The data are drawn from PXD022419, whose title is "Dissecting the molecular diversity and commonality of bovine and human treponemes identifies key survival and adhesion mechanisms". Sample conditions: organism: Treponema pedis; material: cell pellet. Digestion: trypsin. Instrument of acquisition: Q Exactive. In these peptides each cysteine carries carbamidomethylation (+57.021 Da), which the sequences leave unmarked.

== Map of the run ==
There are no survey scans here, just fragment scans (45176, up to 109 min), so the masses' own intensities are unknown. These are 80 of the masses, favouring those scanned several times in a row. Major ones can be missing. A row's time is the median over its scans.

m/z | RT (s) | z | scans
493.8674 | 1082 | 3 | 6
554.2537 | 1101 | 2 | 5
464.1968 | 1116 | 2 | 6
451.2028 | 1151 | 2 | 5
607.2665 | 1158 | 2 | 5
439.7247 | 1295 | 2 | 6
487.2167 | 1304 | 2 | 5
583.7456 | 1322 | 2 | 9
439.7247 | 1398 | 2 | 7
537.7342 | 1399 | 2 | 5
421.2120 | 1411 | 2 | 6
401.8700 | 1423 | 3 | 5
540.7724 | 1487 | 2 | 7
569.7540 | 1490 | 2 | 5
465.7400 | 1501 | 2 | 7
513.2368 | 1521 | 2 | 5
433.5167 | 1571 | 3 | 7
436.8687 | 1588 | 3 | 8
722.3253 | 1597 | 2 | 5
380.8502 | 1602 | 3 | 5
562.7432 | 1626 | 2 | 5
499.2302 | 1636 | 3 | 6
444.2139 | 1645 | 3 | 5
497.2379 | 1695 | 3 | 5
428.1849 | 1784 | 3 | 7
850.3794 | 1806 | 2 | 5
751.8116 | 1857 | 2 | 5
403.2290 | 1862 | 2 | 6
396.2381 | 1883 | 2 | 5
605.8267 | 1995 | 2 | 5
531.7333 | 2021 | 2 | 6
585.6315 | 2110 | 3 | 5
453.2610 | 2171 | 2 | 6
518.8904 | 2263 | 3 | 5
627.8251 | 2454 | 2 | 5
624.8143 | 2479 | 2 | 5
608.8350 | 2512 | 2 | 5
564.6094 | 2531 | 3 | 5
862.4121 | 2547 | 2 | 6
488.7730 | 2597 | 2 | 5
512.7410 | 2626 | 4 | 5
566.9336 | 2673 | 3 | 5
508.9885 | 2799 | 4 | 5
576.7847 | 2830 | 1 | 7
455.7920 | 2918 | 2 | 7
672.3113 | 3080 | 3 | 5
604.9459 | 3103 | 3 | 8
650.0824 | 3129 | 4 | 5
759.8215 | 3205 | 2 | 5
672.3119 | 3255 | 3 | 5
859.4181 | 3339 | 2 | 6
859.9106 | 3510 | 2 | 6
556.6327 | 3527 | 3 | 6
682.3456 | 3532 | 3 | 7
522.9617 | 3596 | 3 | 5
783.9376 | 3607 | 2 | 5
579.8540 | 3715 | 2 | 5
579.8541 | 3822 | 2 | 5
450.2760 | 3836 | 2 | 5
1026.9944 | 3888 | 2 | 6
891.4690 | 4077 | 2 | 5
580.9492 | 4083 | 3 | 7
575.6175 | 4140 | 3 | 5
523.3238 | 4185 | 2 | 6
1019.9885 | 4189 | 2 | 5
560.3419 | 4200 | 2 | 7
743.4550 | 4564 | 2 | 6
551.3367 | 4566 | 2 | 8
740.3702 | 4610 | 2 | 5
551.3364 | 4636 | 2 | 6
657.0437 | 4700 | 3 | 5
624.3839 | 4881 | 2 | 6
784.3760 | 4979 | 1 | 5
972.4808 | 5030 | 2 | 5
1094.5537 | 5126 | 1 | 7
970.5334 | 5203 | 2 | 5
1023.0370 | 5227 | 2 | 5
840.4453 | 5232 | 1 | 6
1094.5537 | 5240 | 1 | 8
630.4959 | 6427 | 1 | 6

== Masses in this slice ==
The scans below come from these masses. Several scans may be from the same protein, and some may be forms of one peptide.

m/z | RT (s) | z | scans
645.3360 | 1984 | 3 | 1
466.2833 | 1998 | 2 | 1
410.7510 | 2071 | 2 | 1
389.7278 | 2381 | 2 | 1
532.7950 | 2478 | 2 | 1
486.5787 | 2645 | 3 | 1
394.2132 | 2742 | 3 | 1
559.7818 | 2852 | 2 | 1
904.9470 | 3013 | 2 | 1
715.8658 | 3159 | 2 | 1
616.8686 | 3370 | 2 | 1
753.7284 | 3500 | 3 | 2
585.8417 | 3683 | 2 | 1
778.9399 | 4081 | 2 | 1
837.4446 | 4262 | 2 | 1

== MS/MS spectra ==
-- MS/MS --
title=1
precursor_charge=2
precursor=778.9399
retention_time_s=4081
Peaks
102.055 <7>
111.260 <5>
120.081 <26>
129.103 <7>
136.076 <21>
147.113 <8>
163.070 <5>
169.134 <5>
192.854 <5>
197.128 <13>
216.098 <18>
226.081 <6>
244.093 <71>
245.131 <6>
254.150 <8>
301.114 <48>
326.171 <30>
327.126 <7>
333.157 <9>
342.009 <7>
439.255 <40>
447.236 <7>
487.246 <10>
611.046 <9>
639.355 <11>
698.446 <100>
Candidate: NEGINFAIPVELLK (0.90)
Source protein: Trypsin domain/PDZ (TPE_0180, S6A2I4, Treponema pedis)
Peak assignments:
  698.446 y6
  244.093 b2
  301.114 b3
  439.255 internal IPVE
  326.171 internal PVE
  120.081 imm. F
  216.098 a2
  197.128 internal PV
  333.157 internal NFA
  147.113 y1
  129.103 y1-H2O
  102.055 imm. E
  226.081 b2-H2O
  169.134 internal PV-CO

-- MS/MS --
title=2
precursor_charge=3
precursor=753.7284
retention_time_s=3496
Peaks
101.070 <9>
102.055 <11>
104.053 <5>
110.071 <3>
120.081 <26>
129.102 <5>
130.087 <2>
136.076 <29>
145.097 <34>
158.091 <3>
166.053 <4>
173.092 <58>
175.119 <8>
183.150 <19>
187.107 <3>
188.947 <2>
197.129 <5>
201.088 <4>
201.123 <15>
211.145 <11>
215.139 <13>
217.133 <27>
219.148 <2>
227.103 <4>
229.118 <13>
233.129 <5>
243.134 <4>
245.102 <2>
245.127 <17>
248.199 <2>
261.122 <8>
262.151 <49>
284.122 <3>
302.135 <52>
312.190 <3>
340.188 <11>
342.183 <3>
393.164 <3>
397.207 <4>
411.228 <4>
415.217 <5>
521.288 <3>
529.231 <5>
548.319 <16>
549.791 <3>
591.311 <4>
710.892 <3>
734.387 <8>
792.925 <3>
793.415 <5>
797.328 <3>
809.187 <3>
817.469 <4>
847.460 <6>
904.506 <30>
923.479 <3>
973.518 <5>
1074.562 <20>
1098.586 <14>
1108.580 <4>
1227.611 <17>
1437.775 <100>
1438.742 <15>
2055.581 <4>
Candidate: TAEIYPFPIEGHSIILTDSR (0.99)
Source protein: Galactokinase (TPE_1674, S6A474, Treponema pedis)
Peak assignments:
  1437.775 y13
  173.092 b2
  302.135 b3
  262.151 y2
  145.097 a2
  904.506 y8
  136.076 imm. Y
  120.081 imm. F
  183.150 internal PI-CO
  245.127 y2-NH3
  1227.611 y11
  201.123 internal SI
  1098.586 y10
  215.139 internal LT
  340.188 internal PIE
  102.055 imm. E
  211.145 internal PI
  175.119 y1
  261.122 internal YP
  233.129 internal YP-CO
  197.129 internal LT-H2O
  415.217 b4
  243.134 internal EI
  817.469 y7
  591.311 y5
  397.207 b4-H2O
  201.088 internal AE
  792.925 y14++
  110.071 imm. H
  158.091 y1-NH3
  284.122 b3-H2O
  521.288 y9++
  342.183 internal PFP
  549.791 y10++

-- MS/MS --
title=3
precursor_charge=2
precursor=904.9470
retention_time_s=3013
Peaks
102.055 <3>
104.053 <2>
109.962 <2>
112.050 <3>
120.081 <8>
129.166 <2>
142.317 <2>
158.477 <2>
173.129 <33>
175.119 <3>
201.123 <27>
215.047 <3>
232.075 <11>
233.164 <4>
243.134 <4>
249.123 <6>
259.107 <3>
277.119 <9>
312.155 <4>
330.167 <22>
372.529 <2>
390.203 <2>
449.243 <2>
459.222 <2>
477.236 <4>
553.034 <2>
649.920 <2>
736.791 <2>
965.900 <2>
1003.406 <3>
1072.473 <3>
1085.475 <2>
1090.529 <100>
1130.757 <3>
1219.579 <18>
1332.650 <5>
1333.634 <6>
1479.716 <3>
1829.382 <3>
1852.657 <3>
Candidate: SLEFIEPSSTNVVCAR (0.90)
Source protein: Galactokinase (TPE_1674, S6A474, Treponema pedis)
Peak assignments:
  1090.529 y10
  173.129 a2
  201.123 b2
  330.167 b3
  1219.579 y11
  232.075 internal CA
  277.119 internal EF
  120.081 imm. F
  249.123 internal EF-CO
  1332.650 y12
  312.155 b3-H2O
  477.236 b4
  243.134 internal LE
  1479.716 y13
  175.119 y1
  102.055 imm. E
  259.107 internal EF-H2O
  459.222 b4-H2O
  390.203 internal LEF

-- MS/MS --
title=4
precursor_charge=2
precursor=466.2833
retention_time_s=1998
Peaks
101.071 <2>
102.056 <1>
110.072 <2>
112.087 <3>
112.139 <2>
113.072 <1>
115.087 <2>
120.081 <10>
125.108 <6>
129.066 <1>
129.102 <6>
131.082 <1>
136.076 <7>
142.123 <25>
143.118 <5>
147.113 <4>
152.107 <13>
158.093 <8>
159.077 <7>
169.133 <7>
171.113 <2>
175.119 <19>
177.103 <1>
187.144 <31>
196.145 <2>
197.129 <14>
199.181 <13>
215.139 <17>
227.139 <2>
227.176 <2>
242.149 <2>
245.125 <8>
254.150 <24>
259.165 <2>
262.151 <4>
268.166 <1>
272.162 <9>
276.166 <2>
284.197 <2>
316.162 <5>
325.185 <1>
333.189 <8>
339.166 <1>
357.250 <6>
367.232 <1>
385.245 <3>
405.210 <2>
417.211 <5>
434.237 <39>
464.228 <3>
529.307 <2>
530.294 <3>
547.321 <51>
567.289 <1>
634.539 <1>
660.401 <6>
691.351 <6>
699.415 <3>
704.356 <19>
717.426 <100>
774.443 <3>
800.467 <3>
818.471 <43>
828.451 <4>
Candidate: LTGLITASR (0.99)
Source protein: Glycerol-3-phosphate dehydrogenase [NAD(P)+] (gpsA, S6A2N2, Treponema pedis)
Peak assignments:
  717.426 y7
  547.321 y5
  818.471 y8
  434.237 y4
  187.144 a2
  254.150 b3-H2O
  175.119 y1
  215.139 b2
  197.129 b2-H2O
  199.181 internal LI-CO
  272.162 b3
  333.189 y3
  158.093 y1-NH3
  245.125 y2-NH3
  159.077 internal TG
  357.250 a4
  660.401 y6
  143.118 internal GL-CO
  316.162 y3-NH3
  417.211 y4-NH3
  262.151 y2
  112.087 imm. R-NH3
  385.245 b4
  800.467 y8-H2O
  530.294 y5-NH3
  699.415 y7-H2O
  227.176 internal LI
  529.307 y5-H2O
  284.197 internal GLI
  171.113 internal GL
  131.082 internal TG-CO
  367.232 b4-H2O

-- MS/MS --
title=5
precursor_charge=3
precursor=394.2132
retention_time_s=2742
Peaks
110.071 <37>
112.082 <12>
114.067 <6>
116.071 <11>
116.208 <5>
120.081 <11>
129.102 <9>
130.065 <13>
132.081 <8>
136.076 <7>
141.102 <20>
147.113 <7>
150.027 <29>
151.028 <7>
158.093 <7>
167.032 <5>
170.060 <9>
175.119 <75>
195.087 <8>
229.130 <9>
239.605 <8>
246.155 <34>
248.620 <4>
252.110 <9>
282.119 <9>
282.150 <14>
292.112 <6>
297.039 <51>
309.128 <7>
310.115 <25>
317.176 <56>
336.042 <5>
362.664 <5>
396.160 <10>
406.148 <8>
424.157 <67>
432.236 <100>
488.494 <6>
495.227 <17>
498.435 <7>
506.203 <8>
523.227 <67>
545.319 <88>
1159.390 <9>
Candidate: N(deam)GHNVLLWAR (0.95)
Source protein: Glycerol-3-phosphate dehydrogenase [NAD(P)+] (gpsA, S6A2N2, Treponema pedis)
Peak assignments:
  432.236 y3
  545.319 y4
  175.119 y1
  523.227 b5
  424.157 b4
  110.071 imm. H
  246.155 y2
  310.115 b3
  396.160 a4
  229.130 y2-NH3
  282.119 a3
  252.110 internal HN
  506.203 b5-NH3
  406.148 b4-H2O
  195.087 internal GH
  158.093 y1-NH3
  309.128 internal GHN

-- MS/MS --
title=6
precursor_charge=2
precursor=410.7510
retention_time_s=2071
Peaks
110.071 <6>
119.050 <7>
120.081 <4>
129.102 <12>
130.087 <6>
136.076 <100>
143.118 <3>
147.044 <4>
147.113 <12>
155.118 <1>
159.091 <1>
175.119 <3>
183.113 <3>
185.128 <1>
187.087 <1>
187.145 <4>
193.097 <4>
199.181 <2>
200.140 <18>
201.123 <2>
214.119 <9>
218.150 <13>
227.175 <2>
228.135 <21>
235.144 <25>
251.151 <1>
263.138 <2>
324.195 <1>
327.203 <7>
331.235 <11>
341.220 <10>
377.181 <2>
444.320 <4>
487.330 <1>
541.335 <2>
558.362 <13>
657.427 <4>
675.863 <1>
Candidate: YVNILAK (0.99)
Source protein: Glycerol-3-phosphate dehydrogenase [NAD(P)+] (gpsA, S6A2N2, Treponema pedis)
Peak assignments:
  136.076 imm. Y
  235.144 a2
  228.135 internal NI
  200.140 y2-H2O
  218.150 y2
  558.362 y5
  147.113 y1
  129.102 y1-H2O
  331.235 y3
  341.220 internal NIL
  214.119 internal VN
  327.203 internal VNI
  130.087 y1-NH3
  657.427 y6
  444.320 y4
  201.123 y2-NH3
  227.175 internal IL
  541.335 y5-NH3
  377.181 b3
  263.138 b2
  199.181 internal IL-CO
  185.128 internal LA

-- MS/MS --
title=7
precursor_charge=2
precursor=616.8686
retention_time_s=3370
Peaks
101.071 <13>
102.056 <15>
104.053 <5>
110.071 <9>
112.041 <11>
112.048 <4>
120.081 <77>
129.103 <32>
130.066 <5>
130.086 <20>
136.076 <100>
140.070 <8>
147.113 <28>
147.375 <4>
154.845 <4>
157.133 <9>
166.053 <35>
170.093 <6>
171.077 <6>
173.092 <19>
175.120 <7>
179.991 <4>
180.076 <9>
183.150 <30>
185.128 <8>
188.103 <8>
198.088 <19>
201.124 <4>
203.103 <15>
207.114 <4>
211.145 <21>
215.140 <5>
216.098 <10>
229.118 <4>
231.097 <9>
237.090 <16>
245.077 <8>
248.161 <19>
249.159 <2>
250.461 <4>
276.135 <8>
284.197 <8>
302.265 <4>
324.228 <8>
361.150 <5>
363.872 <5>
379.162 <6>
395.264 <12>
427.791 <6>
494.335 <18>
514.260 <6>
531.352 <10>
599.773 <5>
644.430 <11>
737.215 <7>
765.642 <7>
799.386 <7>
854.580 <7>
Candidate: QSYPIIAVLTK (0.85) / something unlisted (0.15)
Source protein: Glycerol-3-phosphate dehydrogenase [NAD(P)+] (gpsA, S6A2N2, Treponema pedis)
Peak assignments:
  136.076 imm. Y
  129.103 y1-H2O
  147.113 y1
  130.086 y1-NH3
  248.161 y2
  198.088 b2-H2O
  494.335 internal PIIAV
  101.071 a1
  395.264 internal PIIA
  644.430 y6
  531.352 y5
  216.098 b2
  284.197 internal IAV
  324.228 internal PII
  188.103 a2
  854.580 y8
  427.791 y8++
  379.162 b3
  361.150 b3-H2O

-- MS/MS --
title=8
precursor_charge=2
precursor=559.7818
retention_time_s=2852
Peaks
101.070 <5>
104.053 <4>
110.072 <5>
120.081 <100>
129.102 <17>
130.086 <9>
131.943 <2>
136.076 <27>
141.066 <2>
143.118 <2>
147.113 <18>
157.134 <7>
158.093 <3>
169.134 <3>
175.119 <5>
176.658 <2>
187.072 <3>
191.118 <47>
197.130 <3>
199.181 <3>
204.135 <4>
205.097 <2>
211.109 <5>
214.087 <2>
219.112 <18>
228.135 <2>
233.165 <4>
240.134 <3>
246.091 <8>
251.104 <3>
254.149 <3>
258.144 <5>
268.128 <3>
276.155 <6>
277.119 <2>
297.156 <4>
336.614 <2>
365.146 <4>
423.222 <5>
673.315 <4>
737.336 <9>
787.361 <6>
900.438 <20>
Candidate: AFLNSYFEK (0.99)
Source protein: Chorismate synthase (aroC, S5ZVX2, Treponema pedis)
Peak assignments:
  120.081 imm. F
  191.118 a2
  136.076 imm. Y
  900.438 y7
  219.112 b2
  147.113 y1
  129.102 y1-H2O
  130.086 y1-NH3
  787.361 y6
  276.155 y2
  423.222 y3
  258.144 y2-H2O
  673.315 y5
  365.146 internal NSY
  251.104 internal SY
  228.135 internal LN
  277.119 internal FE

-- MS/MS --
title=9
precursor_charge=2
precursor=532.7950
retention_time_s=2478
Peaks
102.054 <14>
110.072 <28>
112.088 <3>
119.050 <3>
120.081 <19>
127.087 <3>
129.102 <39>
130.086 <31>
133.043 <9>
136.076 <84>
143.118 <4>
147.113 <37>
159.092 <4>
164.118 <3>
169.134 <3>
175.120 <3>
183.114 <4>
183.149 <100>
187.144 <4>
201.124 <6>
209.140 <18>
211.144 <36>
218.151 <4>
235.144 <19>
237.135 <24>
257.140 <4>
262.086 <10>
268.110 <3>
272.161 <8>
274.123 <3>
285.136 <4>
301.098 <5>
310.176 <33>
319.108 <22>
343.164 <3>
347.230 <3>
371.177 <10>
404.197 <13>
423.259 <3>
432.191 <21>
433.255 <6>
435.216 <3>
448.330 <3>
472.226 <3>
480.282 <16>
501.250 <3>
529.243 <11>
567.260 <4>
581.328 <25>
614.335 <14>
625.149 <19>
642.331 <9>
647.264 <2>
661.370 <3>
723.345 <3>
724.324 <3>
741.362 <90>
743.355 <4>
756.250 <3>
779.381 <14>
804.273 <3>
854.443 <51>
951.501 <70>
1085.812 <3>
Candidate: LPICTGLYK (0.70) / LPLCTGLYK (0.30)
These differ only by I and L, which have the same mass.
Source protein: Glycerol-3-phosphate dehydrogenase [NAD(P)+] (gpsA, S6A2N2, Treponema pedis)
Peak assignments for the first candidate:
  183.149 a2
  741.362 y6
  136.076 imm. Y
  951.501 y8
  854.443 y7
  129.102 y1-H2O
  147.113 y1
  211.144 b2
  310.176 y2
  130.086 y1-NH3
  581.328 y5
  319.108 internal CTG
  432.191 internal ICTG
  480.282 y4
  614.335 a6
  529.243 internal PICTG
  262.086 internal CT
  371.177 internal PIC
  133.043 imm. C(cam)
  642.331 b6
  272.161 internal TGL
  301.098 internal CTG-H2O
  723.345 y6-H2O
  274.123 internal IC
  423.259 y3
  472.226 internal PICT

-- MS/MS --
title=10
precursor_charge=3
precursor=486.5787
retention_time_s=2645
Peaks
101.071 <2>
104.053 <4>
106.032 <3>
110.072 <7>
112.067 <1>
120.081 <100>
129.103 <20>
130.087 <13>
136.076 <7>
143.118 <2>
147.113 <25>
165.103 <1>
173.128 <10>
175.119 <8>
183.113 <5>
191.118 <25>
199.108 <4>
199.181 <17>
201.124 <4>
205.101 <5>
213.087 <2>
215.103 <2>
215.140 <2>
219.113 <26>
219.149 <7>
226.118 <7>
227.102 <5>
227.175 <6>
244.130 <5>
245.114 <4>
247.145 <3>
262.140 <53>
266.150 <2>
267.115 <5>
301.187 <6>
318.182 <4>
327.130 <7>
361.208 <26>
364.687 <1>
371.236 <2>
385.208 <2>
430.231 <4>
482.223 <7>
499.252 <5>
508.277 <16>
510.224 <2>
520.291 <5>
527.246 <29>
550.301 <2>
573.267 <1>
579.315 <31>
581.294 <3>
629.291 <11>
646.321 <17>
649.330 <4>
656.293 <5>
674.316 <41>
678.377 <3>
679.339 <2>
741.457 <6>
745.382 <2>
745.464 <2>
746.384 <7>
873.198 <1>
Candidate: no confident match

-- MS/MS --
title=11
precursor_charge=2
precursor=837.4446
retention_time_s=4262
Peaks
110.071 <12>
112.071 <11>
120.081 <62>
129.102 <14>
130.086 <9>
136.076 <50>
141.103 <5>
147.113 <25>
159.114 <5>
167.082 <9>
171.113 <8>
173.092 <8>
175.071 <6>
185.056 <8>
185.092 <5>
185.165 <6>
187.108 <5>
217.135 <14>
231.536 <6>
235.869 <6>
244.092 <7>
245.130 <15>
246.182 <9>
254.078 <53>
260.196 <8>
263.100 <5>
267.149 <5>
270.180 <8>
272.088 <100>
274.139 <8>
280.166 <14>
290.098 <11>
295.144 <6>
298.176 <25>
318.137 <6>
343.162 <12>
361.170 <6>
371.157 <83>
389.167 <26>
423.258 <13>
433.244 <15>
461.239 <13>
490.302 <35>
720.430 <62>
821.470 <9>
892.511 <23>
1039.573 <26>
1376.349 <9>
Candidate: DSSVVFFATPSLYLK (0.99)
Source protein: Glycerol-3-phosphate dehydrogenase [NAD(P)+] (gpsA, S6A2N2, Treponema pedis)
Peak assignments:
  272.088 b3-H2O
  371.157 b4-H2O
  120.081 imm. F
  720.430 y6
  136.076 imm. Y
  389.167 b4
  1039.573 y9
  147.113 y1
  298.176 internal PSL
  892.511 y8
  433.244 internal SVVF
  129.102 y1-H2O
  280.166 internal PSL-H2O
  423.258 y3
  461.239 internal PSLY
  290.098 b3
  130.086 y1-NH3
  167.082 internal PS-H2O
  821.470 y7
  260.196 y2
  274.139 internal SSV
  173.092 internal AT
  185.056 b2-H2O
  175.071 a2
  361.170 a4
  295.144 internal FF
  159.114 internal SV-CO
  267.149 internal FF-CO
  185.092 internal PS
  187.108 internal SV

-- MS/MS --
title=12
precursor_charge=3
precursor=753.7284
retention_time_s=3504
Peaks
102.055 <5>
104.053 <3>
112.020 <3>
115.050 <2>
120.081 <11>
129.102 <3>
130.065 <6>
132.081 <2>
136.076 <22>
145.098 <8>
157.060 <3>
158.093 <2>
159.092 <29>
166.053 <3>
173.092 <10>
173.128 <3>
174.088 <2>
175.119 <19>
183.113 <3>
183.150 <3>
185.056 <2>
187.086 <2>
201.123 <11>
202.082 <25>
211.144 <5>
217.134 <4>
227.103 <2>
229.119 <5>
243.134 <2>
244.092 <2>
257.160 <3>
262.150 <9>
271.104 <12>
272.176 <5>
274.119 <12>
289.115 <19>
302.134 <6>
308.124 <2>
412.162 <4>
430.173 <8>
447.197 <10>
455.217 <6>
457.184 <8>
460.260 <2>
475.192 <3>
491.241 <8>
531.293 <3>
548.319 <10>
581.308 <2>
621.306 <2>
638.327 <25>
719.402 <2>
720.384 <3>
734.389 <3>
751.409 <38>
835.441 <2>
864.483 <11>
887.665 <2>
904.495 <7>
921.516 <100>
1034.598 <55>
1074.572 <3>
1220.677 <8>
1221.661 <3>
Same precursor as scan 2 and at about the same time. Recurring here: that scan's b2, b3, y1 and y2.
Candidate: TAEIYPFPIEGHSIILTDSR (0.90)
Source protein: Galactokinase (TPE_1674, S6A474, Treponema pedis)
Peak assignments:
  136.076 imm. Y
  175.119 y1
  120.081 imm. F
  173.092 b2
  262.150 y2
  145.098 a2
  302.134 b3
  102.055 imm. E
  158.093 y1-NH3

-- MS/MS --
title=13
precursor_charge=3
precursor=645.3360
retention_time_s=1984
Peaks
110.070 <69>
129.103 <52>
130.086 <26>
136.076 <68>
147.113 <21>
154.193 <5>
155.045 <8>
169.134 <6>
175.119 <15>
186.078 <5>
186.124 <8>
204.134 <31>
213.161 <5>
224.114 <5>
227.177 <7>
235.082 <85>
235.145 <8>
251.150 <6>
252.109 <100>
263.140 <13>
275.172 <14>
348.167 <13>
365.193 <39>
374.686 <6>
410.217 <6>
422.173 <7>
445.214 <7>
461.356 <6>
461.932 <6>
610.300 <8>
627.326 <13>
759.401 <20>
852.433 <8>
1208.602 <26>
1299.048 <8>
Candidate: NHLVYVAGPSHGQEVAAGK (0.90)
Source protein: Glycerol-3-phosphate dehydrogenase [NAD(P)+] (gpsA, S6A2N2, Treponema pedis)
Peak assignments:
  252.109 b2
  235.082 b2-NH3
  110.070 imm. H
  136.076 imm. Y
  129.103 y1-H2O
  365.193 b3
  204.134 y2
  130.086 y1-NH3
  1208.602 y13
  147.113 y1
  759.401 y8
  275.172 y3
  627.326 b5
  263.140 internal VY
  348.167 b3-NH3
  235.145 internal VY-CO
  610.300 b5-NH3
  186.124 y2-H2O
  251.150 internal HL
  213.161 internal LV
  224.114 a2

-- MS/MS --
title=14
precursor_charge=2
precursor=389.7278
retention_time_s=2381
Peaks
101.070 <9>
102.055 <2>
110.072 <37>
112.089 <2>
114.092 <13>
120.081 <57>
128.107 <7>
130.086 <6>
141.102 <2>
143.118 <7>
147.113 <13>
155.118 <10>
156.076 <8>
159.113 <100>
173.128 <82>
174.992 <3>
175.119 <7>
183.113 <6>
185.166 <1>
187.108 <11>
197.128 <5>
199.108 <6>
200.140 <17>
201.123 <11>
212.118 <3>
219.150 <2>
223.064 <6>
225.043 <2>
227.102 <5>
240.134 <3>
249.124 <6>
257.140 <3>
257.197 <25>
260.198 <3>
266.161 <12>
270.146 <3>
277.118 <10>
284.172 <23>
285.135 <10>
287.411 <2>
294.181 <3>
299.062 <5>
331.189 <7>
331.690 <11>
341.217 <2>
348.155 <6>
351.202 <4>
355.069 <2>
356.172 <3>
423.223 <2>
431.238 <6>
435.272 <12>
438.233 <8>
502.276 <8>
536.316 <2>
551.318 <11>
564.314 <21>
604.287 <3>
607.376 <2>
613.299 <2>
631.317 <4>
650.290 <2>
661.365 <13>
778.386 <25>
Candidate: NILSGFK (0.75) / something unlisted (0.25)
Source protein: Glycerol-3-phosphate dehydrogenase [NAD(P)+] (gpsA, S6A2N2, Treponema pedis), if the peptide is right
Peak assignments:
  120.081 imm. F
  200.140 a2
  147.113 y1
  551.318 y5
  438.233 y4
  130.086 y1-NH3
  351.202 y3
  294.181 y2
  341.217 b3

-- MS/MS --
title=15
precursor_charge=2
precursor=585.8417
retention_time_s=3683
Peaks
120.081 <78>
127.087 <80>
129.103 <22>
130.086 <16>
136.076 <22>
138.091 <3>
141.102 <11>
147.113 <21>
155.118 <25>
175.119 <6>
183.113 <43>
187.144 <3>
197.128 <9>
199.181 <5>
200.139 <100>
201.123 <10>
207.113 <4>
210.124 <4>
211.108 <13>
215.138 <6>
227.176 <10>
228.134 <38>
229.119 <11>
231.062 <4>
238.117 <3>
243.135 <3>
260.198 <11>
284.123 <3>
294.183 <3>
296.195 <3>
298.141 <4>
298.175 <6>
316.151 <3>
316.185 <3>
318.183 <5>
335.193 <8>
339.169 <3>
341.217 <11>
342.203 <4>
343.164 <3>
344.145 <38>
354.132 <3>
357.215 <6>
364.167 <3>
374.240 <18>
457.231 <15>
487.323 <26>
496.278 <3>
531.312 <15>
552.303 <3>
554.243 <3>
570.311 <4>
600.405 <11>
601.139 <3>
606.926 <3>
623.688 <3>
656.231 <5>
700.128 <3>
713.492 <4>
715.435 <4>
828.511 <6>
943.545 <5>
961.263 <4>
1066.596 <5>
Candidate: NLDDLILNIK (0.99)
Source protein: Glycerol-3-phosphate dehydrogenase [NAD(P)+] (gpsA, S6A2N2, Treponema pedis)
Peak assignments:
  200.139 a2
  228.134 b2
  344.145 internal LDD
  487.323 y4
  129.103 y1-H2O
  147.113 y1
  374.240 y3
  130.086 y1-NH3
  457.231 internal LDDL
  211.108 b2-NH3
  341.217 internal ILN
  260.198 y2
  600.405 y5
  828.511 y7
  357.215 y3-NH3
  943.545 y8
  342.203 internal DLI
  210.124 b2-H2O
  713.492 y6
  554.243 b5-NH3
  343.164 b3

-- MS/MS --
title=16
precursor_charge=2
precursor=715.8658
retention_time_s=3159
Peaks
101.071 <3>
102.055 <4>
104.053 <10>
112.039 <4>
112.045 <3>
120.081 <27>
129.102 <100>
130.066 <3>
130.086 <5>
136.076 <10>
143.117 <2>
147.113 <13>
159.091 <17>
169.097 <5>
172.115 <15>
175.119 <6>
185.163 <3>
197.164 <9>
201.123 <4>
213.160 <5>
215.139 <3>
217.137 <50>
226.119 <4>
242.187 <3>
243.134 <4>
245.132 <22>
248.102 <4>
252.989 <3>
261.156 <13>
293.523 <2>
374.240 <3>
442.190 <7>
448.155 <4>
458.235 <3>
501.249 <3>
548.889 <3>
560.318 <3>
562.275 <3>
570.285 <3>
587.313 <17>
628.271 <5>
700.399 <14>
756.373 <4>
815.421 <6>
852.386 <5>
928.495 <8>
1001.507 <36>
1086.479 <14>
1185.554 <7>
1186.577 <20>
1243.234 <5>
Candidate: MLEELDIPESVR (0.99)
Source protein: Galactokinase (TPE_1674, S6A474, Treponema pedis)
Peak assignments:
  217.137 a2
  245.132 b2
  1186.577 y10
  587.313 y5
  700.399 y6
  104.053 imm. M
  928.495 y8
  175.119 y1
  815.421 y7
  102.055 imm. E
  570.285 y5-NH3

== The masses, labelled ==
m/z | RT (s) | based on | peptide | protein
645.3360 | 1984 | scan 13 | NHLVYVAGPSHGQEVAAGK | gpsA
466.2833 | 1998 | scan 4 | LTGLITASR | gpsA
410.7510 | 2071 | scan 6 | YVNILAK | gpsA
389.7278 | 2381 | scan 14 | NILSGFK (uncertain) | gpsA, if the peptide is right
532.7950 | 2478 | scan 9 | LPICTGLYK (I or L uncertain) | gpsA
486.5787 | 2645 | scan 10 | unassigned | -
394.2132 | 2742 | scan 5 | N(deam)GHNVLLWAR | gpsA
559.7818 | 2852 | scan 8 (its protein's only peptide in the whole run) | AFLNSYFEK | aroC (rests on one peptide)
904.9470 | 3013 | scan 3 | SLEFIEPSSTNVVCAR | Galactokinase (S6A474)
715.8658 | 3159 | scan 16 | MLEELDIPESVR | Galactokinase (S6A474)
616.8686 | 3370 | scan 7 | QSYPIIAVLTK | gpsA
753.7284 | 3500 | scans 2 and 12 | TAEIYPFPIEGHSIILTDSR | Galactokinase (S6A474)
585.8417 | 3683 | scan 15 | NLDDLILNIK | gpsA
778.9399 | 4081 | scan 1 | NEGINFAIPVELLK | Trypsin domain/PDZ (S6A2I4)
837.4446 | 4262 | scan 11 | DSSVVFFATPSLYLK | gpsA

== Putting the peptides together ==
- Scans 2, 3, 12 and 16: 3 peptides of Galactokinase (TPE_1674, S6A474, Treponema pedis). These scans cover residues 213-232, 273-284 and 341-356 of its 407 residues.
- Scans 4, 5, 6, 7, 9, 11, 13 and 15: 8 peptides of Glycerol-3-phosphate dehydrogenase [NAD(P)+] (gpsA, S6A2N2, Treponema pedis). These scans cover residues 24-33, 72-86, 105-115, 142-169, 293-302, 316-322 and 328-336 of its 357 residues. Scan 14 may belong here too.